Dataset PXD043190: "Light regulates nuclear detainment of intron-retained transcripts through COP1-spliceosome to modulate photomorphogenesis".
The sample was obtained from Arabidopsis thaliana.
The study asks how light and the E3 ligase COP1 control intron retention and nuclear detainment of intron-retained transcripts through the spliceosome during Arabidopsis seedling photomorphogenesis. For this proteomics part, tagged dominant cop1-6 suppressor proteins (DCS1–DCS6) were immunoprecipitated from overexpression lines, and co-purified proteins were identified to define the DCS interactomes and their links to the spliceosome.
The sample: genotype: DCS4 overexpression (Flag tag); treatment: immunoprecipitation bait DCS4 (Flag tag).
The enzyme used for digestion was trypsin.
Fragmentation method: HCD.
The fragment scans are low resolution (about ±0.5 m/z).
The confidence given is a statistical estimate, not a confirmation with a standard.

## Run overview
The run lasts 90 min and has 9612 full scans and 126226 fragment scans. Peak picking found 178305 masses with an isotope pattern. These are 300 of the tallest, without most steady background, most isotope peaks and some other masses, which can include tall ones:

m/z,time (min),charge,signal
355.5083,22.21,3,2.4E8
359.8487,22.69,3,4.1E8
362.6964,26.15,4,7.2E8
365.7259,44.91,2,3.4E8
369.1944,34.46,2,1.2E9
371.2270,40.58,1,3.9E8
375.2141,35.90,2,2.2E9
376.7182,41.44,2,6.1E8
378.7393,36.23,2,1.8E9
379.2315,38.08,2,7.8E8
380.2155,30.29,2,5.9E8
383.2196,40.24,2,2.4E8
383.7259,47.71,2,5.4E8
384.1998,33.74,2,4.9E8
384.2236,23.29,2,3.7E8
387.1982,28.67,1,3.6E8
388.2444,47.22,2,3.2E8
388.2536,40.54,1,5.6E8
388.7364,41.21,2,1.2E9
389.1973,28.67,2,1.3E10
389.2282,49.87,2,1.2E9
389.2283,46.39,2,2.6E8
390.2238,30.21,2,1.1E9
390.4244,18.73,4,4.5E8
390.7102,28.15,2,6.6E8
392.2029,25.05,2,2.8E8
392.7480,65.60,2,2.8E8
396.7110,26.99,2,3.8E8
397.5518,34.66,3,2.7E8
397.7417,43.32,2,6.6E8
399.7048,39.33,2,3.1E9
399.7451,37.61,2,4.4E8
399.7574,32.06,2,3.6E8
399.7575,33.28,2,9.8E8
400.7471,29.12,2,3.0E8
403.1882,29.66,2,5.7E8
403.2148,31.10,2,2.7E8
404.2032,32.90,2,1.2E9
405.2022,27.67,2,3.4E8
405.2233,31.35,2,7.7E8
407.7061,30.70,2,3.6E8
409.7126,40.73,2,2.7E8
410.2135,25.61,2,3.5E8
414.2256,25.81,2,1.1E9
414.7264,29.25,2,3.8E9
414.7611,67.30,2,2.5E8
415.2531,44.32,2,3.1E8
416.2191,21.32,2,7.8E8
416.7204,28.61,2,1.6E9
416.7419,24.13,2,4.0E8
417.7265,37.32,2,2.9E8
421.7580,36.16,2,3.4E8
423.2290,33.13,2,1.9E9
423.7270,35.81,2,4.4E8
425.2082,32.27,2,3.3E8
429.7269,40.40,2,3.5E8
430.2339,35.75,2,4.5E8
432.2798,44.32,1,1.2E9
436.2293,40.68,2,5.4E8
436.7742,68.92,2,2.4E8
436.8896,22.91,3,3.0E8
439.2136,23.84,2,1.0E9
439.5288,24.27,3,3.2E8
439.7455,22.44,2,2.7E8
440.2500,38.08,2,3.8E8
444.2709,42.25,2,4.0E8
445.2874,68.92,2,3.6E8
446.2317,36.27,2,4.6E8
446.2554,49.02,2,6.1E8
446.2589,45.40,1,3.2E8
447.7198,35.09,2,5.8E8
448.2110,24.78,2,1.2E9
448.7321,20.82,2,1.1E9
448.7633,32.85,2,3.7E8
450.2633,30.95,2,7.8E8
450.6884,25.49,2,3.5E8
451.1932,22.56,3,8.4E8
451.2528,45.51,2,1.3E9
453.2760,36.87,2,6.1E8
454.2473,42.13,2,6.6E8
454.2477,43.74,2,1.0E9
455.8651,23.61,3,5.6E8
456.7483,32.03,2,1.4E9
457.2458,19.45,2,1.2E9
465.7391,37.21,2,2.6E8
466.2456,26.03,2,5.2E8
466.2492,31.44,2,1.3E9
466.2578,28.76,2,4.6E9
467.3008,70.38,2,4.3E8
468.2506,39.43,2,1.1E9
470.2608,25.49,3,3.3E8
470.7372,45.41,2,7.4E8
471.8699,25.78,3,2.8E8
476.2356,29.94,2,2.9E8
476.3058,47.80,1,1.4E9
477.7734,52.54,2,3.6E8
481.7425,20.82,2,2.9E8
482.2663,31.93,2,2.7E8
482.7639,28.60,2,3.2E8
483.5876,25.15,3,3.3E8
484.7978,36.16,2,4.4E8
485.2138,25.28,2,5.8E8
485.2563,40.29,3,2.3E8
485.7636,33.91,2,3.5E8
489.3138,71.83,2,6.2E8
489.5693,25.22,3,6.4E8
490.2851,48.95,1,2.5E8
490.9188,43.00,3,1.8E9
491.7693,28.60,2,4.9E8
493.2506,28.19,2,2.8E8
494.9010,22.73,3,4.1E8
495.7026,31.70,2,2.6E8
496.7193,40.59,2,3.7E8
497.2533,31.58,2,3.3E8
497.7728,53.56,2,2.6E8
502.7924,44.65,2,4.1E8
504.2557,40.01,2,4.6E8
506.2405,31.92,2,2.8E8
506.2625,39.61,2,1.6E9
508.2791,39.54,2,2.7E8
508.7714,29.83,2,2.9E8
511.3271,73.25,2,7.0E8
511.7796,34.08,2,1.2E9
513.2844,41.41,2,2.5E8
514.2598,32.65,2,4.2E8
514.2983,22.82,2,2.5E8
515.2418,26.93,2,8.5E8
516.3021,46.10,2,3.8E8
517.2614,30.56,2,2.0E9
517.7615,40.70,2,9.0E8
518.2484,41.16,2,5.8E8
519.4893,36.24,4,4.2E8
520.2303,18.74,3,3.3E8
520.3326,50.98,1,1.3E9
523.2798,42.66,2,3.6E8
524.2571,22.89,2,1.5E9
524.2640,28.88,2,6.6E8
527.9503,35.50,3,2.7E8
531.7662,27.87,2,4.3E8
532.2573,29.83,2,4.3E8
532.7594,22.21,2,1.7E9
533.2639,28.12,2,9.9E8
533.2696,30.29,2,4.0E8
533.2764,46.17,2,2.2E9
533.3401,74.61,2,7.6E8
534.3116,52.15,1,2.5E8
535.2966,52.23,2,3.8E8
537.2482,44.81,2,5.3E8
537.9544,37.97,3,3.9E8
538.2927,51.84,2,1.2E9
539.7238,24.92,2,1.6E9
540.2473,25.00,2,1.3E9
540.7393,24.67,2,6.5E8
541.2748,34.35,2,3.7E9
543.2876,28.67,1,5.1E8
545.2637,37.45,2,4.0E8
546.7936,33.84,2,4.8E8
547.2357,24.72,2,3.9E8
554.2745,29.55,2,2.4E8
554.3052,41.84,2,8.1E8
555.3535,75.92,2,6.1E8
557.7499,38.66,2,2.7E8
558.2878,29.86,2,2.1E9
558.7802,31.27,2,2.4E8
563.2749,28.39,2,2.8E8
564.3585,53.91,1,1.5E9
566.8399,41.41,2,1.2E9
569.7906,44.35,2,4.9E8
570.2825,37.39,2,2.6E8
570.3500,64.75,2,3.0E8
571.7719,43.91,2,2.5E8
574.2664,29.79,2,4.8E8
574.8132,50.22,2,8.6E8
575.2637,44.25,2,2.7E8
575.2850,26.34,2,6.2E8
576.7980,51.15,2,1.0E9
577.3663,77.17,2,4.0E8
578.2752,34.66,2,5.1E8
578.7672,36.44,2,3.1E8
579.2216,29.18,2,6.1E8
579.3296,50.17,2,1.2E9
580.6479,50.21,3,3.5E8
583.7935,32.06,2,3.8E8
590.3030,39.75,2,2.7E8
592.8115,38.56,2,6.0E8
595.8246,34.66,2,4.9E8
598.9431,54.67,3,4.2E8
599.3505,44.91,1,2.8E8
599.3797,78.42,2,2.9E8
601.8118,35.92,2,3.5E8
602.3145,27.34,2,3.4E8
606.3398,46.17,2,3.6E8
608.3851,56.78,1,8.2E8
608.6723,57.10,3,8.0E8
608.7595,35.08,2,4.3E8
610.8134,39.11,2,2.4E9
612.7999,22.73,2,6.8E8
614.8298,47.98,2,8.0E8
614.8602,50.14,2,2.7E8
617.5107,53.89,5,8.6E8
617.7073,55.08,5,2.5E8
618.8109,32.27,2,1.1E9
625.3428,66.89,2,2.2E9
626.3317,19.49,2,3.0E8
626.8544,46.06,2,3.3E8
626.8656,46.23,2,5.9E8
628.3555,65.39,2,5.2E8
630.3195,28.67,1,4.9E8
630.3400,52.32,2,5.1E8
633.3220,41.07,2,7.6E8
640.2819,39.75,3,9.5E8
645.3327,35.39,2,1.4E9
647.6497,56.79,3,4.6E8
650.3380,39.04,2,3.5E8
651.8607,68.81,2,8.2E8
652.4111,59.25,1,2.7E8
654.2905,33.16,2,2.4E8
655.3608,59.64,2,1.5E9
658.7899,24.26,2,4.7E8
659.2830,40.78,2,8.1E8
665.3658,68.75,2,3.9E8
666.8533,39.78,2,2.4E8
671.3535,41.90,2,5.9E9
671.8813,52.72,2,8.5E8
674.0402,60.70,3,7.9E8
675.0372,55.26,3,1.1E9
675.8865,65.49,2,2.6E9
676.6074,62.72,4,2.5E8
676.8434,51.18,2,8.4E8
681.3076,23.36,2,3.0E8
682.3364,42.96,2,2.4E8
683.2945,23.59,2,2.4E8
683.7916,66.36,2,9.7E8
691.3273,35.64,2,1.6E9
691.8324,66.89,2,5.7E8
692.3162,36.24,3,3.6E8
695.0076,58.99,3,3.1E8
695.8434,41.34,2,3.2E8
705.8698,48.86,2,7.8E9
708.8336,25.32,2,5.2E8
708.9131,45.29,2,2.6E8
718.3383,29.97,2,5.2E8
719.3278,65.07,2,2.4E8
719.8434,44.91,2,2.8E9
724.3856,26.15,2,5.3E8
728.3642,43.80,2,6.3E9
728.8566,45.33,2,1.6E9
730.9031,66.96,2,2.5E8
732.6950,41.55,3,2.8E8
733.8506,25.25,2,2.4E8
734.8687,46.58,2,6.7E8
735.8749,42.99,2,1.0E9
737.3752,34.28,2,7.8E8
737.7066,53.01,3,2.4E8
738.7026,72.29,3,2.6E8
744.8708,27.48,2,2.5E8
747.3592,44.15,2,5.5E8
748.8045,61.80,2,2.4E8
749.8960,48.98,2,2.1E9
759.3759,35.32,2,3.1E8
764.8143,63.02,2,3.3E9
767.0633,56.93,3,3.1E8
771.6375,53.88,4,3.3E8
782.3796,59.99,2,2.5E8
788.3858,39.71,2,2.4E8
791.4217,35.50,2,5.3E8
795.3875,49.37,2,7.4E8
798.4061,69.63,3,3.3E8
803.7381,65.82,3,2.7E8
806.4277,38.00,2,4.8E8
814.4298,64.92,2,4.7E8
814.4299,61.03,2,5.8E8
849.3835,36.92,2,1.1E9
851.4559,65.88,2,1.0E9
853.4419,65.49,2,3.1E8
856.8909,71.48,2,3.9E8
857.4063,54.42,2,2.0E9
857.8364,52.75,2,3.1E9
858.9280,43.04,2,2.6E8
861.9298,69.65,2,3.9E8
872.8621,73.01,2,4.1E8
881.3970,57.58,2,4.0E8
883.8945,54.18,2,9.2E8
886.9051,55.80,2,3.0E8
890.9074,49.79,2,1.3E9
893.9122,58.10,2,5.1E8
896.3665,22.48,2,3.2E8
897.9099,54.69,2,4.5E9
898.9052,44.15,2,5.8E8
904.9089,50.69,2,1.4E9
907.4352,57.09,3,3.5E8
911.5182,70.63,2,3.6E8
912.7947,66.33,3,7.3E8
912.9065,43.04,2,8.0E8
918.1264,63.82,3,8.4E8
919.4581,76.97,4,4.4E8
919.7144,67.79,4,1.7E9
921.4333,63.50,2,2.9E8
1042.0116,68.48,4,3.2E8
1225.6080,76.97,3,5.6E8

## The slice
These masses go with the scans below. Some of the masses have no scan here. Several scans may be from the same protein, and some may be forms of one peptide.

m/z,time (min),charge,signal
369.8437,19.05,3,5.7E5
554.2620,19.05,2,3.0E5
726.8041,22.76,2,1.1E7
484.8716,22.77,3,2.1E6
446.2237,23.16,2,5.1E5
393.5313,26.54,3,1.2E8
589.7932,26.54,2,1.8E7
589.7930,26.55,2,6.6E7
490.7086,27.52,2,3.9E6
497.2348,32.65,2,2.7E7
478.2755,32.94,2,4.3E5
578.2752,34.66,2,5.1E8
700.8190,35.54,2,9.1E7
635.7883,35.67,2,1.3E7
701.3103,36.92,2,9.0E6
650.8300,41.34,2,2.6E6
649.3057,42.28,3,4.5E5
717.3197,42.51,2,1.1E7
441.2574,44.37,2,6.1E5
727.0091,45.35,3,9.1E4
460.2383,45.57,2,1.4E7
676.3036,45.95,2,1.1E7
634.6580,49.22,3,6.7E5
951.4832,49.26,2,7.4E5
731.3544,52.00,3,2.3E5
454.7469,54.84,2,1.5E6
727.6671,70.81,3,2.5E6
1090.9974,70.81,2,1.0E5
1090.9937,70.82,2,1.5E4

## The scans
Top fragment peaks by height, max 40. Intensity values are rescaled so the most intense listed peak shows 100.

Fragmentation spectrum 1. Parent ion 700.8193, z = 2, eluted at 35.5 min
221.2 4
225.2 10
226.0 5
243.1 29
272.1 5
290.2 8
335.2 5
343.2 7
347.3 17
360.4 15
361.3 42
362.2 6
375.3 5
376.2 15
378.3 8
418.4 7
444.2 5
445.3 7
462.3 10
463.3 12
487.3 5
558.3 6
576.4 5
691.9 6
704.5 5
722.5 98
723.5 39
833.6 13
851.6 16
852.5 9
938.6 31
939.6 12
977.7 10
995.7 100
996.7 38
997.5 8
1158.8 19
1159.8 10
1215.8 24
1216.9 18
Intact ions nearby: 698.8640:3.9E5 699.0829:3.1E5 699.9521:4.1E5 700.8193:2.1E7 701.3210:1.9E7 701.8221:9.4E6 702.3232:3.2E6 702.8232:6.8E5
Best candidate: ANGYGSEPYDSIK
ID confidence: confident, 99%
Interpreted peaks: b3-18 225.2, b3 243.1, y3 347.3, a4 378.3, y4 462.3, b5 463.3, p-18(2+) 691.9, y6-18 704.5, y6 722.5, y6 isotope 723.5, y7-18 833.6, y7 851.6, y7 isotope 852.5, y8 938.6, y9-18 977.7, y9 995.7, y9 isotope 996.7, y10 1158.8, y10 isotope 1159.8, y11 1215.8, y11 isotope 1216.9

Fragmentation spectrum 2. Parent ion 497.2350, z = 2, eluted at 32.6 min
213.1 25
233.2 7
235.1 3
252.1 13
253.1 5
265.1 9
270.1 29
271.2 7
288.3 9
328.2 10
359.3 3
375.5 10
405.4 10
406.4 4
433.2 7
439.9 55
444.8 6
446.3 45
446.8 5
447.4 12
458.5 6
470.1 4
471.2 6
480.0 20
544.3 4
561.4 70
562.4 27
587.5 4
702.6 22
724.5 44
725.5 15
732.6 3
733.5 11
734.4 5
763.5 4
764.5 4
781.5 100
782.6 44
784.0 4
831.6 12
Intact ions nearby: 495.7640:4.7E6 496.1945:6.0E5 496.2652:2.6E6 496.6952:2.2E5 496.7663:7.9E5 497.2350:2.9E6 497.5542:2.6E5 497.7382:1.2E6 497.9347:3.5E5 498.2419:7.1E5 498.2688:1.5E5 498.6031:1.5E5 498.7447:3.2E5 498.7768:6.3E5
Best candidate: DPGYDASLR
ID confidence: confident, 99%
Interpreted peaks: b2 213.1, b3-18 252.1, b3 270.1, y2 288.3, y3 375.5, b4 433.2, y8(2+) 439.9, y4 446.3, y5-17 544.3, y5 561.4, y5 isotope 562.4, y6 724.5, y6 isotope 725.5, y7-18 763.5, y7-17 764.5, y7 781.5, y7 isotope 782.6

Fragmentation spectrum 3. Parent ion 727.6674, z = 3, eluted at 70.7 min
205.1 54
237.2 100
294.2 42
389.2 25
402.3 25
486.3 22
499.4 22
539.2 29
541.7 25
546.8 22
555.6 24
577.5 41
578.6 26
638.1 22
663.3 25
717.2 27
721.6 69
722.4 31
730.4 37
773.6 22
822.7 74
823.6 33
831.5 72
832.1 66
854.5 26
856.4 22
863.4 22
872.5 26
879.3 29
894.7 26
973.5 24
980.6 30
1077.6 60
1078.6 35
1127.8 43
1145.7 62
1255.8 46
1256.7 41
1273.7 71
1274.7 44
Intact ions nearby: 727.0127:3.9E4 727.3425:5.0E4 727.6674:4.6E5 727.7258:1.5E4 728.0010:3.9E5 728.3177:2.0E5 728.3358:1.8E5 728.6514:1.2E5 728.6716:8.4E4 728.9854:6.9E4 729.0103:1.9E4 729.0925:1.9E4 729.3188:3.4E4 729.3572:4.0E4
Best candidate: EGYTIHGNTGDQWSDLLGFA
ID confidence: probable, 90%
Interpreted peaks: y2 237.2, y3 294.2, y4-18 389.2, y7 722.4, b13(2+) 730.4, b15(2+) 831.5, b8-18 854.5, b8 872.5, b16-18(2+) or b16-17(2+) 879.3, b9 973.5, b11 1145.7, b12 1273.7, b12 isotope 1274.7

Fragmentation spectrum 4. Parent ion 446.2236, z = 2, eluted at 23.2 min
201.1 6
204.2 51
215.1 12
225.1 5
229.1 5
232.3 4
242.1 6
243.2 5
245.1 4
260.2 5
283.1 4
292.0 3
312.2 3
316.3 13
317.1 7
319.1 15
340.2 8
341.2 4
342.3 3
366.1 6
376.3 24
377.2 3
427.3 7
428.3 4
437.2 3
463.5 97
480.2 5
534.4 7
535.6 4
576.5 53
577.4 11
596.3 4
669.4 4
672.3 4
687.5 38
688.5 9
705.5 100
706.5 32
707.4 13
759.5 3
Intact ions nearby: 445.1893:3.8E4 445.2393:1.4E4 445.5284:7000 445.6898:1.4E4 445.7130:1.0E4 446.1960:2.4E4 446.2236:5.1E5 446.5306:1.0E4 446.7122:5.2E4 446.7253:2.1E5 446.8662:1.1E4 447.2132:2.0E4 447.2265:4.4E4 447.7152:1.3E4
Best candidate: SVEISGDGK
ID confidence: confident, 99%
Interpreted peaks: y2 204.2, y5(2+) 232.3, b3 316.3, y3 319.1, y4 376.3, y4 isotope 377.2, y5 463.5, y6 576.5, y6 isotope 577.4, y7 705.5, y7 isotope 706.5

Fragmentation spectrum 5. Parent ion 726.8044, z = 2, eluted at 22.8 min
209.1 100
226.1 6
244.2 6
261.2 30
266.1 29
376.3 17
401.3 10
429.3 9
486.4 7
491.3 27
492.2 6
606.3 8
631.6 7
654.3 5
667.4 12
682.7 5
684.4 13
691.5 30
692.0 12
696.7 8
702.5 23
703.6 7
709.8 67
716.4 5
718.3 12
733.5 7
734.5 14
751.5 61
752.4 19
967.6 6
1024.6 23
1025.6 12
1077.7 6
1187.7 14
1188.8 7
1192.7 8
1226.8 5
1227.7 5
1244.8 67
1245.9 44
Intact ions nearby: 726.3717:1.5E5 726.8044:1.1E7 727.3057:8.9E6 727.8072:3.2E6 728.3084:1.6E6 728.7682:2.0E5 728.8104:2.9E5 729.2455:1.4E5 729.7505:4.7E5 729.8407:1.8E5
Best candidate: AHGYGSEPYDDNK
ID confidence: confident, 99%
Interpreted peaks: b2 209.1, y2-17 244.2, y2 261.2, b3 266.1, y3 376.3, a4 401.3, b4 429.3, b5 486.4, y4 491.3, y4 isotope 492.2, y5 654.3, b7-18 684.4, y12(2+) 691.5, b7 702.5, b7 isotope 703.6, y6-18 733.5, y6-17 734.5, y6 751.5, y6 isotope 752.4, y8 967.6, y9 1024.6, y9 isotope 1025.6, b10 1077.7, y10 1187.7, y10 isotope 1188.8, b11 1192.7, y11-18 1226.8, y11-17 1227.7, y11 1244.8, y11 isotope 1245.9

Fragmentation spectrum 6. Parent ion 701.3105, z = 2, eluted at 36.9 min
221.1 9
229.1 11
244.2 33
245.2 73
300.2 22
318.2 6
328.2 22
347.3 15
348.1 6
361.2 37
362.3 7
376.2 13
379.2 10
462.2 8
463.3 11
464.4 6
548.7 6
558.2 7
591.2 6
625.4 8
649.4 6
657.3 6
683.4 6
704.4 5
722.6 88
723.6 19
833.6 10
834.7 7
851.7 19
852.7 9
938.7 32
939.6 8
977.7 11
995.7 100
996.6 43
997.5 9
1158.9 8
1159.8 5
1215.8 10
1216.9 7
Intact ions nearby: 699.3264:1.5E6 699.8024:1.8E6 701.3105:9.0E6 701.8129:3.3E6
Compared with scan 1, this peptide measures about 0.98 Da heavier. Recurring here: scan 1's y3, y4, y6, y7, y8, y9, y10 and y11.
Best candidate: AN[Deamidated]GYGSEPYDSIK
ID confidence: probable, 95%
Interpreted peaks: b3 244.2, y3 347.3, a4 379.2, y4 462.2, y5 625.4, y6-18 704.4, y6 722.6, y6 isotope 723.6, y7-18 833.6, y7 851.7, y7 isotope 852.7, y8 938.7, y8 isotope 939.6, y9-18 977.7, y9 995.7, y9 isotope 996.6, y10 1158.9, y10 isotope 1159.8, y11 1215.8, y11 isotope 1216.9

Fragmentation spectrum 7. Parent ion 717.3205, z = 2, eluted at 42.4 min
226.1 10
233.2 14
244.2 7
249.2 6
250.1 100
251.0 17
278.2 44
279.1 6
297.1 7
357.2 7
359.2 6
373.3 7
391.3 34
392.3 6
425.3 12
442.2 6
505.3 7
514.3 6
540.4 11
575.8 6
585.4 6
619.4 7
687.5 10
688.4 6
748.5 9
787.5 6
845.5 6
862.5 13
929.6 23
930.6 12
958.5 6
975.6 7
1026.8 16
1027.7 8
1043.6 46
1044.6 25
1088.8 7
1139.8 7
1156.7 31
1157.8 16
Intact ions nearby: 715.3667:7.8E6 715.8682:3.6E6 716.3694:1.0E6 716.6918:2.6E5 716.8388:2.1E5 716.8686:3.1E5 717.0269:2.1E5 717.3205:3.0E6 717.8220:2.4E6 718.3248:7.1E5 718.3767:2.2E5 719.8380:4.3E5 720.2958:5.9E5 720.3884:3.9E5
Best candidate: NYINGGQFDKDY
ID confidence: confident, 99%
Interpreted peaks: a2 250.1, b2 278.2, y2 297.1, b3-18 373.3, b3 391.3, b3 isotope 392.3, y3 425.3, b4 505.3, y4 540.4, b6 619.4, y5 687.5, y8 929.6, y8 isotope 930.6, y9 1043.6, y9 isotope 1044.6, y10 1156.7, y10 isotope 1157.8

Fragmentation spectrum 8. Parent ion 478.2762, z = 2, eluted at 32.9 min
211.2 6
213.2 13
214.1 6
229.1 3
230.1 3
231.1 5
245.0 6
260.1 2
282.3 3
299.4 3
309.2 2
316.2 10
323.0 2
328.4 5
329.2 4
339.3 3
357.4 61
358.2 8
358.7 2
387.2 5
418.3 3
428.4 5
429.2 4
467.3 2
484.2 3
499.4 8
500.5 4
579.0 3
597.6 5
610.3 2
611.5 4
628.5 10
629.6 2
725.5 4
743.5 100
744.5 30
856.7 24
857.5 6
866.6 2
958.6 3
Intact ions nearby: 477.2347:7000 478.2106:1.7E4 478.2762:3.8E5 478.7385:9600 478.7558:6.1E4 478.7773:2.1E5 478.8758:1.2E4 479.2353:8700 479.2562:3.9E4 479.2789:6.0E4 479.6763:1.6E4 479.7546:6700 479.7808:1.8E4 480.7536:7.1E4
Best candidate: VIDEAAPIK
ID confidence: confident, 99%
Interpreted peaks: b2 213.2, b3 328.4, y3-18 339.3, y3 357.4, y3 isotope 358.2, y4 428.4, y5 499.4, y5 isotope 500.5, y6-17 611.5, y6 628.5, y6 isotope 629.6, y7-18 725.5, y7 743.5, y7 isotope 744.5, y8 856.7, y8 isotope 857.5

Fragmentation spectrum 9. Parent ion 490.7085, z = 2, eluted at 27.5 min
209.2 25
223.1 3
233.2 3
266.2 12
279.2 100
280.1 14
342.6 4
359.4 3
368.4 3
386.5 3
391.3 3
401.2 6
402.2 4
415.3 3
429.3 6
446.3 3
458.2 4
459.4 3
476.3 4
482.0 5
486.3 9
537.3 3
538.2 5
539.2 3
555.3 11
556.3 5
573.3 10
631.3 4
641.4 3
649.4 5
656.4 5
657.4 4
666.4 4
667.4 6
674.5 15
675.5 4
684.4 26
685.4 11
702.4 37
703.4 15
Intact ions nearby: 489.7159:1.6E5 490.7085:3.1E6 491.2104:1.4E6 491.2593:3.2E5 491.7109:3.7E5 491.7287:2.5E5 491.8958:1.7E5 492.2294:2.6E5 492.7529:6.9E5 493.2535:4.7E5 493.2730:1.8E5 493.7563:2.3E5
Relative to scan 5, the neutral mass is about 472.19 Da lighter. Shared peaks include that scan's b2, b3, b4, b5 and b7. Shifted by that mass: that scan's y6 to 279.2 (y2 here).
Best candidate: AHGYGSEPY
ID confidence: confident, 99%
Interpreted peaks: b2 209.2, b3 266.2, y2 279.2, a4 401.2, b4 429.3, b5 486.3, b6-18 555.3, b6-18 isotope 556.3, b6 573.3, b7-18 684.4, b7-18 isotope 685.4, b7 702.4, b7 isotope 703.4

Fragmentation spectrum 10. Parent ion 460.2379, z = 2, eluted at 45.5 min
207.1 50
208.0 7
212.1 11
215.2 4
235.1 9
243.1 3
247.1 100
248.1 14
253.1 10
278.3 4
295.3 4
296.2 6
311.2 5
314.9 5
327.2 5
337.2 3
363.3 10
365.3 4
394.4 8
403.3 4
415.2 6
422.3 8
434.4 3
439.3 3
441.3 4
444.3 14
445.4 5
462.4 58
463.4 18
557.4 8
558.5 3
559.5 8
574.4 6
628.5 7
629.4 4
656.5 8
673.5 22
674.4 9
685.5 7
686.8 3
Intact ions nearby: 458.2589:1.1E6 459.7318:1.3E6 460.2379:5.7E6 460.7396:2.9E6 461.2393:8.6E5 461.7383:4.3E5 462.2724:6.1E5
Best candidate: SFKVPNPM
ID confidence: confident, 98%
Interpreted peaks: a2 207.1, b2 235.1, y2 247.1, b3 363.3, a4 434.4, y4-17 441.3, b4-18 444.3, b4 462.4, b4 isotope 463.4, y5 557.4, y5 isotope 558.5, b5 559.5, b6-17 656.5, b6 673.5, b6 isotope 674.4, y6 685.5

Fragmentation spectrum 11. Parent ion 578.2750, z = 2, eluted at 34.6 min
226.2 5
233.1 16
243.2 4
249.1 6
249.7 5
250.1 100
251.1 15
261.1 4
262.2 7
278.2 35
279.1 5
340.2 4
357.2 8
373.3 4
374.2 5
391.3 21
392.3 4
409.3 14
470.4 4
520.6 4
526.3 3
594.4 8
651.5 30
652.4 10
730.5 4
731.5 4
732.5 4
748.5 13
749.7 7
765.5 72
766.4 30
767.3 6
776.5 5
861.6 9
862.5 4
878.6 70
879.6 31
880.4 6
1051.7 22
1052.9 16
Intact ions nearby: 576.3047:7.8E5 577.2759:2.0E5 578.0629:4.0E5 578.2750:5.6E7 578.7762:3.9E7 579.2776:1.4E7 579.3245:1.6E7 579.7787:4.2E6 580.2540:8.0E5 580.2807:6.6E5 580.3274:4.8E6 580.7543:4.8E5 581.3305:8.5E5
Relative to scan 7, this peptide measures about 278.09 Da lighter. The peaks in common include that scan's b2 and b3. Shifted by that mass: that scan's y4 to 262.2 (y2 here), y5 to 409.3 (y3 here), y8 to 651.5 (y6 here), y9 to 765.5 (y7 here), y10 to 878.6 (y8 here).
Best candidate: NYINGGQFDK
ID confidence: confident, 99%
Interpreted peaks: a2 250.1, b2-17 261.1, y2 262.2, b2 278.2, b3-18 373.3, b3-17 374.2, b3 391.3, y3 409.3, y5 594.4, y6 651.5, y6 isotope 652.4, b7-17 730.5, y7-17 748.5, y7 765.5, y7 isotope 766.4, y8-17 861.6, y8-17 isotope 862.5, y8 878.6, y8 isotope 879.6

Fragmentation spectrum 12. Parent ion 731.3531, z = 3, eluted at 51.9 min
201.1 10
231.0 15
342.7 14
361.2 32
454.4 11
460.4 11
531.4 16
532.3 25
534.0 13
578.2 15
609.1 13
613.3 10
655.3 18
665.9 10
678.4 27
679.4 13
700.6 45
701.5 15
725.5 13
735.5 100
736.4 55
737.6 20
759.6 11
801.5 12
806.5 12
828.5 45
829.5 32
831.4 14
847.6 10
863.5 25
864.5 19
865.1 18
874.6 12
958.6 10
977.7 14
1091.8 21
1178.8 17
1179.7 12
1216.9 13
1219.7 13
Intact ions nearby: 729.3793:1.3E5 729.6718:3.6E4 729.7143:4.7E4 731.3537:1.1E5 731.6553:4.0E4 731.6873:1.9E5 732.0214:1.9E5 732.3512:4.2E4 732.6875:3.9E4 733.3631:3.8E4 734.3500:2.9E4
Best candidate: IRGNSGDQWSDLQGFAVADR
ID confidence: confident, 99%
Interpreted peaks: y4(2+) 231.0, y3 361.2, y4 460.4, y5 531.4, b11(2+) 609.1, y6 678.4, y6 isotope 679.4, b7 700.6, b7 isotope 701.5, p-18(3+) 725.5, y7 735.5, y7 isotope 736.4, b8 828.5, b15(2+) 831.4, y8 863.5, y9-18 958.6, y10 1091.8, y11 1178.8, y11 isotope 1179.7, b11 1216.9

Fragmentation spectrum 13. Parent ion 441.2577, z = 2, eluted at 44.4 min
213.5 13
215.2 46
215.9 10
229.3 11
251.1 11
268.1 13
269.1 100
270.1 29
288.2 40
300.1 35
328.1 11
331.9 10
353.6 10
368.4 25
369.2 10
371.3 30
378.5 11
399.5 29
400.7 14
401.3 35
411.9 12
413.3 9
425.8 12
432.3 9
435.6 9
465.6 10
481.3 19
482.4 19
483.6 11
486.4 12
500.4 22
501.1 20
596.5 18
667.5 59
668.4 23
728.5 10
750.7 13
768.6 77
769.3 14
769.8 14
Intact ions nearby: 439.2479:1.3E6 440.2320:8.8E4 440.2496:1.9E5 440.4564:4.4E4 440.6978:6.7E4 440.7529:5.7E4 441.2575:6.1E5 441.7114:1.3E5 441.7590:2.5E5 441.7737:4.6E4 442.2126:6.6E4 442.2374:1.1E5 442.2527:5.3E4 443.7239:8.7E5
Best candidate: ITADIVLH
ID confidence: confident, 99%
Interpreted peaks: b2 215.2, b3-18 268.1, y2 269.1, y3 368.4, b4 401.3, p-18(2+) 432.3, y4 481.3, y5 596.5, y6 667.5, y6 isotope 668.4, y7 768.6

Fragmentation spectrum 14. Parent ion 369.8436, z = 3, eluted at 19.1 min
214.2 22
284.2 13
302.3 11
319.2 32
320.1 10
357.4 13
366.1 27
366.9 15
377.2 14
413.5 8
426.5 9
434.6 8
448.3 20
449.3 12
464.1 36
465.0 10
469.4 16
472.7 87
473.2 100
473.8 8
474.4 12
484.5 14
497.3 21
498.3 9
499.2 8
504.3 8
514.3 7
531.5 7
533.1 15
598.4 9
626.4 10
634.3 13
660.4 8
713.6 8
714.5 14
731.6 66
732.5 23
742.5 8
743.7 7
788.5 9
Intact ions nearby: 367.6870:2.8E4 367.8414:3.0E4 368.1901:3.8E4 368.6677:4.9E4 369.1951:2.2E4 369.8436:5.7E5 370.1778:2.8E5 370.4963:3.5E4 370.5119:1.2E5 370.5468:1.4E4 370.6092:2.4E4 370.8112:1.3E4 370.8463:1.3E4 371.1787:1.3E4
Best candidate: YGRPGEEGSR
ID confidence: confident, 99%
Interpreted peaks: y3 319.2, y7(2+) 366.1, b3 377.2, y4 448.3, y9(2+) 473.2, b5-17 514.3, b5 531.5, y6 634.3, b6 660.4, y7 731.6, y7 isotope 732.5

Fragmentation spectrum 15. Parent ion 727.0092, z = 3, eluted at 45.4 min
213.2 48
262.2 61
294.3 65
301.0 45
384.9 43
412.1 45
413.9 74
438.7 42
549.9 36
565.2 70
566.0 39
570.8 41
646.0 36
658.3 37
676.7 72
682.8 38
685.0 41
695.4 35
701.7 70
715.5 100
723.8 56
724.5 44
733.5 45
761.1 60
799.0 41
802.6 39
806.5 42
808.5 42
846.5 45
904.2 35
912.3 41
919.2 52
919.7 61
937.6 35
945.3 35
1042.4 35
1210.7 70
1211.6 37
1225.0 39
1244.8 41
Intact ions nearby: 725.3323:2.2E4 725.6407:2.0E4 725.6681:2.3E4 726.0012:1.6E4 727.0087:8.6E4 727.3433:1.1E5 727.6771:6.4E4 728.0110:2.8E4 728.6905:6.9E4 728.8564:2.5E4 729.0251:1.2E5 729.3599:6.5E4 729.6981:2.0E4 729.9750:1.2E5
Best candidate: ETLLLYHVGSEENESSESR
ID confidence: likely, 70%
Not ruled out: another sequence or form [unlikely, 30%]
Interpreted peaks: y2 262.2, y5 565.2, y13(2+) 723.8, b6 733.5, y7 808.5, y8 937.6, y11 1210.7, y11 isotope 1211.6

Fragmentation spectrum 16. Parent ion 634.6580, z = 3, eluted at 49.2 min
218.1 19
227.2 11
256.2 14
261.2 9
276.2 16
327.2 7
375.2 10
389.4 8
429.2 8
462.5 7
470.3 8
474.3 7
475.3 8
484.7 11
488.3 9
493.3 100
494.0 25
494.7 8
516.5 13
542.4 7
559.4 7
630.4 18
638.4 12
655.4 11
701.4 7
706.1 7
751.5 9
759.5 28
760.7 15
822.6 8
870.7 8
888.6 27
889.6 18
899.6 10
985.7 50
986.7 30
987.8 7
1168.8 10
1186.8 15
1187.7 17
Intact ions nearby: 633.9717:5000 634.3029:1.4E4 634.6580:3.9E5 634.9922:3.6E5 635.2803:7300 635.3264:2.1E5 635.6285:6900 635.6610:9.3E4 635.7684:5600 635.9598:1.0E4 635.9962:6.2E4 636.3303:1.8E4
Best candidate: VVGAFLEGGSPEENNAIAK
ID confidence: confident, 99%
Interpreted peaks: y2 218.1, b3 256.2, b4 327.2, b5 474.3, y9(2+) 493.3, y5 516.5, a6 559.4, y6 630.4, y14-18(2+) 706.1, y7 759.5, y7 isotope 760.7, y8-18 870.7, y8 888.6, y8 isotope 889.6, b10-18 899.6, y9 985.7, y9 isotope 986.7, y12 1186.8

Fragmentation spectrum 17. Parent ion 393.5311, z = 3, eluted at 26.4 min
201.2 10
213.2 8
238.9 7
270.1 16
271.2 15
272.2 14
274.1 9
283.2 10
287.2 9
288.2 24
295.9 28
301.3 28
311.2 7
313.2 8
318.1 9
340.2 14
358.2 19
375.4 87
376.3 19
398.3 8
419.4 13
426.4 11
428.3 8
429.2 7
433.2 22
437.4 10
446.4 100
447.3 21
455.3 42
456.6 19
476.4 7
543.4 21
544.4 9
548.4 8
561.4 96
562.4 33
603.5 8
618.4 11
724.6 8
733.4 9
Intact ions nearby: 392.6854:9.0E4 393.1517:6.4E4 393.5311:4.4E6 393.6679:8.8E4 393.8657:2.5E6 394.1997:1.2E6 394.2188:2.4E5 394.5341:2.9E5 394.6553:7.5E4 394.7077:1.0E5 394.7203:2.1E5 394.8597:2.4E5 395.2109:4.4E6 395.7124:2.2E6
Against scan 2, the neutral mass is about 185.12 Da heavier. The peaks in common include that scan's y2, y3, y4 and y6. Shifted by that mass: scan 2's b2 to 398.3 (b4 here), b3 to 455.3 (b5 here), b4 to 618.4 (b6 here).
Best candidate: GKDPGYDASLR
ID confidence: confident, 99%
Interpreted peaks: b3-18 283.2, y2 288.2, b3 301.3, b7-18(2+) or y3-17 358.2, y3 375.4, y3 isotope 376.3, b4 398.3, y4 446.4, y4 isotope 447.3, b5 455.3, y5-18 543.4, y5-18 isotope 544.4, y5 or y10(2+) 561.4, b6 618.4, y6 724.6, b7 733.4

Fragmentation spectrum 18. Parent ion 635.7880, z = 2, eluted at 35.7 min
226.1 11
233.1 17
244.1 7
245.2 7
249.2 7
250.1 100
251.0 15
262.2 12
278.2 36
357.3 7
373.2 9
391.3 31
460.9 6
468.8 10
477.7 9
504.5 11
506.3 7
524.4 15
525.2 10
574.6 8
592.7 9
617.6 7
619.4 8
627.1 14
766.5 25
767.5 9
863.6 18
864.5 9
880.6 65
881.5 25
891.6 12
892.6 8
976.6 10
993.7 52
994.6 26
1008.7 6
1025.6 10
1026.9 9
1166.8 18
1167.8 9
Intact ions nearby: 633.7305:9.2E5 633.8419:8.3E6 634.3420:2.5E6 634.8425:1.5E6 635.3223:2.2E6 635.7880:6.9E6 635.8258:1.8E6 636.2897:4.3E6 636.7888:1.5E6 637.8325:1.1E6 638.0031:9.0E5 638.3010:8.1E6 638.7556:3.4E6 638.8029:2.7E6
Relative to scan 11, the neutral mass is about 115.03 Da heavier. Recurring here: that scan's b2 and b3. Moved by the same mass: scan 11's y3 to 524.4 (y4 here), y6 to 766.5 (y7 here), y7 to 880.6 (y8 here), y8 to 993.7 (y9 here).
Best candidate: NYINGGQFDKD
ID confidence: confident, 99%
Interpreted peaks: y2-18 244.1, y2-17 245.2, a2 250.1, y2 262.2, b2 278.2, b3-18 373.2, b3 391.3, y4-18 506.3, y4 524.4, b6 619.4, p-18(2+) 627.1, y7 766.5, y7 isotope 767.5, y8-17 863.6, y8-17 isotope 864.5, y8 880.6, y8 isotope 881.5, y9-17 976.6, y9 993.7, y9 isotope 994.6

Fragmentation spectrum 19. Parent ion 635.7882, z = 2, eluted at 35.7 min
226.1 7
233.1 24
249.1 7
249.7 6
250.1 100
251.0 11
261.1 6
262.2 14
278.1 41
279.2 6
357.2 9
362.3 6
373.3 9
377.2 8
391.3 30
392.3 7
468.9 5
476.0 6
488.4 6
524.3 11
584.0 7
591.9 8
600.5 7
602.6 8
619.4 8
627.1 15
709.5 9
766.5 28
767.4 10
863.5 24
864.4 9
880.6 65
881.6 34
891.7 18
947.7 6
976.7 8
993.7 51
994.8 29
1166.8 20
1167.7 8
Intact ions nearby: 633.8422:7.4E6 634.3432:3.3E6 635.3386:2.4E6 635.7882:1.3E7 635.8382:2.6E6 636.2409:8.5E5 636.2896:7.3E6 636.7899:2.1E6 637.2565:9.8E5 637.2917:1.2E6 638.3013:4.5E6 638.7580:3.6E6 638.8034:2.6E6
Same precursor as scan 18 and at about the same time. Shared peaks include scan 18's b2, b3, b6, y2, y4, y7, y8 and y9.
Best candidate: NYINGGQFDKD
ID confidence: confident, 99%
Interpreted peaks: a2 250.1, b2-17 261.1, y2 262.2, b2 278.1, b3-18 373.3, y3 377.2, b3 391.3, b3 isotope 392.3, b4-17 488.4, y4 524.3, b6 619.4, p-18(2+) 627.1, y6 709.5, y7 766.5, y7 isotope 767.4, y8-17 863.5, y8-17 isotope 864.4, y8 880.6, y8 isotope 881.6, y9 993.7, y9 isotope 994.8

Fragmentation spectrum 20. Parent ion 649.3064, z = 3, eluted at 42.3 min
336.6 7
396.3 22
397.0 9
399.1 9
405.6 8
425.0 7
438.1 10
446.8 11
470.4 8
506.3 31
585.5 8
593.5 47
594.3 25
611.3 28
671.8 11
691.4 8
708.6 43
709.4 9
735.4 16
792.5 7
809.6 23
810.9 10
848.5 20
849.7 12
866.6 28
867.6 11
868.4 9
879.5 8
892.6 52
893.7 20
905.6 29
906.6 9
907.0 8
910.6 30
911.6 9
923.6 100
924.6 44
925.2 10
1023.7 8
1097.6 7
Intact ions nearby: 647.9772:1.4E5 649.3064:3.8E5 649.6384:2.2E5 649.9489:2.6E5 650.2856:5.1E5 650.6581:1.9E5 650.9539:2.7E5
Best candidate: FNHPDPTTIGGTDSPSFR
ID confidence: confident, 99%
Interpreted peaks: y4 506.3, y5 593.5, y6 or b6 708.6, y7 or b7 809.6, y8 866.6, y8 isotope 867.6, b8-18 892.6, b8-18 isotope 893.7, y9-18 905.6, y9-18 isotope 906.6, b8 910.6, b8 isotope 911.6, y9 923.6, y9 isotope 924.6, b9 1023.7

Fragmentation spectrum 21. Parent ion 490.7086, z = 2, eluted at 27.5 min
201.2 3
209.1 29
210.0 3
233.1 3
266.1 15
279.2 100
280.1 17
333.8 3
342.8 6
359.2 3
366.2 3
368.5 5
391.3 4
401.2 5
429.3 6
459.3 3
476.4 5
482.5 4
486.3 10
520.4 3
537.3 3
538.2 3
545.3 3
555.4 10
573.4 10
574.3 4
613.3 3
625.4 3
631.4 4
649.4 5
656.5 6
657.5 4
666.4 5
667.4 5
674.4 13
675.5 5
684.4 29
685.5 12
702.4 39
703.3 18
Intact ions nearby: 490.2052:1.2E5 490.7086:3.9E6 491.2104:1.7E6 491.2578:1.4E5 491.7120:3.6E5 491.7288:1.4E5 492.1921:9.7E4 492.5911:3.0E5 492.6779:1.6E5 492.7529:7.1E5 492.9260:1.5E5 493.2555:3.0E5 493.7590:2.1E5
The same precursor as scan 9 and at about the same time. The peaks in common include scan 9's b2, b3, b4, b5, b6, b7 and y2.
Best candidate: AHGYGSEPY
ID confidence: confident, 99%
Interpreted peaks: b2 209.1, b3 266.1, y2 279.2, b4 429.3, b5 486.3, a6 545.3, b6-18 555.4, b6 573.4, b6 isotope 574.3, a7 674.4, b7-18 684.4, b7-18 isotope 685.5, b7 702.4, b7 isotope 703.3

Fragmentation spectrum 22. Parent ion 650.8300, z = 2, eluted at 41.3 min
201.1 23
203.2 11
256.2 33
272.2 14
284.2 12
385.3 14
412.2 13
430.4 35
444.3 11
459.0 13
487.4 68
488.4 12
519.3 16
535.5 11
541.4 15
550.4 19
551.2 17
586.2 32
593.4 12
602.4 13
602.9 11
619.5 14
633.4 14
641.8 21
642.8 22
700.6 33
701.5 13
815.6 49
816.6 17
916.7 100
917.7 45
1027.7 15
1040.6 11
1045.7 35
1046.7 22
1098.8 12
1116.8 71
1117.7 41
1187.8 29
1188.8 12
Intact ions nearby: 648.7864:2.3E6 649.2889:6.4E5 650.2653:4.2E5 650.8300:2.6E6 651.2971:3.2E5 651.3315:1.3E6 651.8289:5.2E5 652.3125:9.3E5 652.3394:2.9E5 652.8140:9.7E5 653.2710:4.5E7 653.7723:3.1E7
Best candidate: LAAETNN[Deamidated]VGPWK
ID confidence: possible, 55%
Not ruled out: LAAETN[Deamidated]NVGPWK [possible, 40%]
The peaks do not settle the modification site.
Interpreted peaks (first sequence): b3 256.2, b4 385.3, y3 430.4, y8(2+) 459.0, y4 487.4, y4 isotope 488.4, p-17(2+) 642.8, y7 815.6, y7 isotope 816.6, y8 916.7, y8 isotope 917.7, y9-18 1027.7, y9 1045.7, y9 isotope 1046.7, y10 1116.8, y10 isotope 1117.7, y11 1187.8, y11 isotope 1188.8

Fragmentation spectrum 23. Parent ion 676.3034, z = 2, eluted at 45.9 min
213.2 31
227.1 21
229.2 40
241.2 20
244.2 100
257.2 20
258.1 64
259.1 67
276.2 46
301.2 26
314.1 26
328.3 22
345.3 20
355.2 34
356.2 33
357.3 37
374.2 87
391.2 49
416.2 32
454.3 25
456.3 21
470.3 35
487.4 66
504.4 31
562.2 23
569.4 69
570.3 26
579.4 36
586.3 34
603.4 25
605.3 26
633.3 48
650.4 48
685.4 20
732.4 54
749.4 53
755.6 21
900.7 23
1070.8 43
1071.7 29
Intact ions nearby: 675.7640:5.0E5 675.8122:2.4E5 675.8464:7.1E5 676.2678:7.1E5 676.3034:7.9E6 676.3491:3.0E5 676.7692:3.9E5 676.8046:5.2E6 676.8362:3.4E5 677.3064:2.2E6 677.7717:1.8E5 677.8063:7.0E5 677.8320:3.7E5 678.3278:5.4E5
Best candidate: YDDNAAVVIDQE
ID confidence: confident, 99%
Interpreted peaks: y2 276.2, y3 391.2, y4 504.4, b5-17 562.2, b5 579.4, y5 603.4, b6 650.4, y6-17 685.4, b7-17 732.4, b7 749.4

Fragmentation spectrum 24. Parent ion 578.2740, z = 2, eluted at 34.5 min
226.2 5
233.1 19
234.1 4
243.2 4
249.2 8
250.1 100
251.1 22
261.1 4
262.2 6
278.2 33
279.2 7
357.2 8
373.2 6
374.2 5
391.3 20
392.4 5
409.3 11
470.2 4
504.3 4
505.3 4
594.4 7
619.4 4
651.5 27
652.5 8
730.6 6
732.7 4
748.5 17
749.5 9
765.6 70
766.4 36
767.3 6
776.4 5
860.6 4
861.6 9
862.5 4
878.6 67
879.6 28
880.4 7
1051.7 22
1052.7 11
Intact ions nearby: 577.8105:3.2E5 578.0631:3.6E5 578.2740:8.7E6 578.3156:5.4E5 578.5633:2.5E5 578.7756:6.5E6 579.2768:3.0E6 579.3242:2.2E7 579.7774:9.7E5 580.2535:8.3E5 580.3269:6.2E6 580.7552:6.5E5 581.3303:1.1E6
Same precursor as scan 11 and at about the same time. Recurring here: that scan's b2, b3, y2, y3, y5, y6, y7 and y8.
Best candidate: NYINGGQFDK
ID confidence: confident, 99%
Interpreted peaks: a2 250.1, b2-17 261.1, y2 262.2, b2 278.2, b3-18 373.2, b3 391.3, b3 isotope 392.4, y3 409.3, b4 505.3, y5 594.4, b6 619.4, y6 651.5, y6 isotope 652.5, b7-17 730.6, y7-17 748.5, y7-17 isotope 749.5, y7 765.6, y7 isotope 766.4, y8-18 860.6, y8-17 861.6, y8-17 isotope 862.5, y8 878.6, y8 isotope 879.6

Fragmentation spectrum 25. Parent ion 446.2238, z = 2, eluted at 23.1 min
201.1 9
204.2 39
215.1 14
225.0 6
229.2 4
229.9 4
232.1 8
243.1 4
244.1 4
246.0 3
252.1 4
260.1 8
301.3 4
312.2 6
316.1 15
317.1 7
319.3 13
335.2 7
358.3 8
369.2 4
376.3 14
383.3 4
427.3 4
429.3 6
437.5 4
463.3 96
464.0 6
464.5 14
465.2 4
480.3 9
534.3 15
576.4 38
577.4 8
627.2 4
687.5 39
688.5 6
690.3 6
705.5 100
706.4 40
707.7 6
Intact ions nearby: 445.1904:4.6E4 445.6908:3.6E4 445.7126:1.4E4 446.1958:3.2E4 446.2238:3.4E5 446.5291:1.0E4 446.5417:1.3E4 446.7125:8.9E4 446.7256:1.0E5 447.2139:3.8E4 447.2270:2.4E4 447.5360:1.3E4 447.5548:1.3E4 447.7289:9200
The same precursor as scan 4 and at about the same time. The peaks in common include that scan's b3, y2, y3, y4, y5, y5(2+), y6 and y7.
Best candidate: SVEISGDGK
ID confidence: confident, 99%
Interpreted peaks: y2 204.2, y5(2+) 232.1, y3-18 301.3, b3 316.1, y3 319.3, y4-18 358.3, y4 376.3, b4 429.3, y5 463.3, y6 576.4, y6 isotope 577.4, y7 705.5, y7 isotope 706.4

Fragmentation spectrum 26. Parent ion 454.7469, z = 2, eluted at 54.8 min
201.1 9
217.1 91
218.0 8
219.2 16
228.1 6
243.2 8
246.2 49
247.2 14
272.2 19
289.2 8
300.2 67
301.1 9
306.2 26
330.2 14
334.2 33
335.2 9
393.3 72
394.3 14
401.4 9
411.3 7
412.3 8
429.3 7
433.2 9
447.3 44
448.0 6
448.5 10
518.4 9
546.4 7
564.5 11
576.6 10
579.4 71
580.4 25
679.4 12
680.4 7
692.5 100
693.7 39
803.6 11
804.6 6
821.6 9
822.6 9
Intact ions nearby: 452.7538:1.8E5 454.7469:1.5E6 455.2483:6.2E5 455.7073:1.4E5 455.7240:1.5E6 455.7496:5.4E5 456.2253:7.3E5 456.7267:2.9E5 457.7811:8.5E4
Best candidate: SELWFVK
ID confidence: confident, 99%
Interpreted peaks: b2 217.1, y2-18 228.1, y2 246.2, b3 330.2, y3 393.3, y3 isotope 394.3, y6(2+) 411.3, y4 579.4, y4 isotope 580.4, y5 692.5, y5 isotope 693.7, y6 821.6

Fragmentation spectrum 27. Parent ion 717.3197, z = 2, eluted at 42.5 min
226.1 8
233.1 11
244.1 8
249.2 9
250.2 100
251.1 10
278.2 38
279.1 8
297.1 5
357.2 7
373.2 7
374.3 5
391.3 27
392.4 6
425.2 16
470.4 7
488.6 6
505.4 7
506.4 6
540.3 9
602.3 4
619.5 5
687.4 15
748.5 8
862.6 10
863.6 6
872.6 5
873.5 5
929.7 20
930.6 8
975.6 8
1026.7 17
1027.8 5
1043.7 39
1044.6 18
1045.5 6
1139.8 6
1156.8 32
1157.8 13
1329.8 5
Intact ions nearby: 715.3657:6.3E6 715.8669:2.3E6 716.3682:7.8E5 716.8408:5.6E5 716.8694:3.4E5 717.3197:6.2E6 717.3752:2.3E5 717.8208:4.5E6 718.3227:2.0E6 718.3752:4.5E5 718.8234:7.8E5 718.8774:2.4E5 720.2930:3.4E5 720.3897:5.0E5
The same precursor as scan 7 and at about the same time. The peaks in common include that scan's b6, y2, y3, y4, y5, y8, y9 and y10.
Best candidate: NYINGGQFDKDY
ID confidence: confident, 99%
Interpreted peaks: a2 250.2, b2 278.2, y2 297.1, b3-18 373.2, b3 391.3, b3 isotope 392.4, y3 425.2, b4 505.4, y4 540.3, b6-17 602.3, b6 619.5, y5 687.4, y7 872.6, y8 929.7, y8 isotope 930.6, y9 1043.7, y9 isotope 1044.6, y10-17 1139.8, y10 1156.8, y10 isotope 1157.8

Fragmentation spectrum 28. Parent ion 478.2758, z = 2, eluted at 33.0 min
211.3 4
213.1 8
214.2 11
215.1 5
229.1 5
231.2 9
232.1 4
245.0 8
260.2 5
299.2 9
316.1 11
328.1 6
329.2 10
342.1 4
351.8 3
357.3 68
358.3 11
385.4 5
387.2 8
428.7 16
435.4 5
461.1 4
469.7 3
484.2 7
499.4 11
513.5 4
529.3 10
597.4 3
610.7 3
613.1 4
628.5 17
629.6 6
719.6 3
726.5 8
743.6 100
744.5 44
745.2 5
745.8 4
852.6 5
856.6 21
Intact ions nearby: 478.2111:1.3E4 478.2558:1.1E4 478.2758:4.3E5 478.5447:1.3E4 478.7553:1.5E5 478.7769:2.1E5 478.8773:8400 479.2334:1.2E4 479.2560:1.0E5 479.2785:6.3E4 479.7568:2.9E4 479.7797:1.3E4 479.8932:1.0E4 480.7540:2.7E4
Same precursor as scan 8 and at about the same time. Recurring here: that scan's b2, b3, y3, y5, y6, y7 and y8.
Best candidate: VIDEAAPIK
ID confidence: confident, 99%
Interpreted peaks: b2 213.1, y2 260.2, b3 328.1, y3 357.3, y3 isotope 358.3, y5 499.4, y6 628.5, y6 isotope 629.6, y7-17 726.5, y7 743.6, y7 isotope 744.5, y8 856.6

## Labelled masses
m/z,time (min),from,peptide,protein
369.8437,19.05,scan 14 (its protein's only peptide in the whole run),YGRPGEEGSR,At3g06410 (rests on one peptide)
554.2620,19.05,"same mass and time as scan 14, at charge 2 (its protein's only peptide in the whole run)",YGRPGEEGSR,At3g06410 (rests on one peptide)
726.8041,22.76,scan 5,AHGYGSEPYDDNK,hypothetical protein (A0A7G2F1H0)
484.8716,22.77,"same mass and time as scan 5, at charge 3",AHGYGSEPYDDNK,hypothetical protein (A0A7G2F1H0)
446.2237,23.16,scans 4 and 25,SVEISGDGK,hypothetical protein (A0A7G2F1H0)
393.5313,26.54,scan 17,GKDPGYDASLR,hypothetical protein (A0A7G2F1H0)
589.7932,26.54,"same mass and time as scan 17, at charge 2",GKDPGYDASLR,hypothetical protein (A0A7G2F1H0)
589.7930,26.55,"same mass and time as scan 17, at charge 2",GKDPGYDASLR,hypothetical protein (A0A7G2F1H0)
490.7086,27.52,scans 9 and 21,AHGYGSEPY,hypothetical protein (A0A7G2F1H0)
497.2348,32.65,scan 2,DPGYDASLR,hypothetical protein (A0A7G2F1H0)
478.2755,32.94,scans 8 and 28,VIDEAAPIK,At3g51120
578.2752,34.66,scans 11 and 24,NYINGGQFDK,hypothetical protein (A0A7G2F1H0)
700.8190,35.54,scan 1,ANGYGSEPYDSIK,hypothetical protein (A0A7G2F1H0)
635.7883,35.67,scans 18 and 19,NYINGGQFDKD,hypothetical protein (A0A7G2F1H0)
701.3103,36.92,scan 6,AN[Deamidated]GYGSEPYDSIK,hypothetical protein (A0A7G2F1H0)
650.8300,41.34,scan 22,LAAETNN[Deamidated]VGPWK (site uncertain),hypothetical protein (A0A7G2F1H0)
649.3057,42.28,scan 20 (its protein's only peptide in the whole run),FNHPDPTTIGGTDSPSFR,hypothetical protein (A0A7G2EW72) (rests on one peptide)
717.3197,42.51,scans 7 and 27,NYINGGQFDKDY,hypothetical protein (A0A7G2F1H0)
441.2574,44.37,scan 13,ITADIVLH,At3g61520 (or a close relative)
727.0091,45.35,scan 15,ETLLLYHVGSEENESSESR (uncertain),"WAP, if the peptide is right"
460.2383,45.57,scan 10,SFKVPNPM,hypothetical protein (A0A7G2F1H0)
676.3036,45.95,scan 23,YDDNAAVVIDQE,rpl14
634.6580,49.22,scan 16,VVGAFLEGGSPEENNAIAK,MDAR2
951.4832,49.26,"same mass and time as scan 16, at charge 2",VVGAFLEGGSPEENNAIAK,MDAR2
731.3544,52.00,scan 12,IRGNSGDQWSDLQGFAVADR,hypothetical protein (A0A7G2F1H0)
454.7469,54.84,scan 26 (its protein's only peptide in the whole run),SELWFVK,KTI1 (rests on one peptide)
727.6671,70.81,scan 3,EGYTIHGNTGDQWSDLLGFA,hypothetical protein (A0A7G2F1H0)
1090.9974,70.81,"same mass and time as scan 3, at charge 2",EGYTIHGNTGDQWSDLLGFA,hypothetical protein (A0A7G2F1H0)
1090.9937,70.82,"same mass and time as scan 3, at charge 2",EGYTIHGNTGDQWSDLLGFA,hypothetical protein (A0A7G2F1H0)

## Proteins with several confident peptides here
- Scans 1, 2, 3, 4, 5, 6, 7, 9, 10, 11, 12, 17, 18, 19, 21, 22, 24, 25 and 27: 13 peptides of hypothetical protein (AT9943_LOCUS17021, A0A7G2F1H0). These scans cover residues 49-60, 72-83, 124-136, 144-154, 221-240, 341-349, 369-381 and 470-497 of its 501 residues.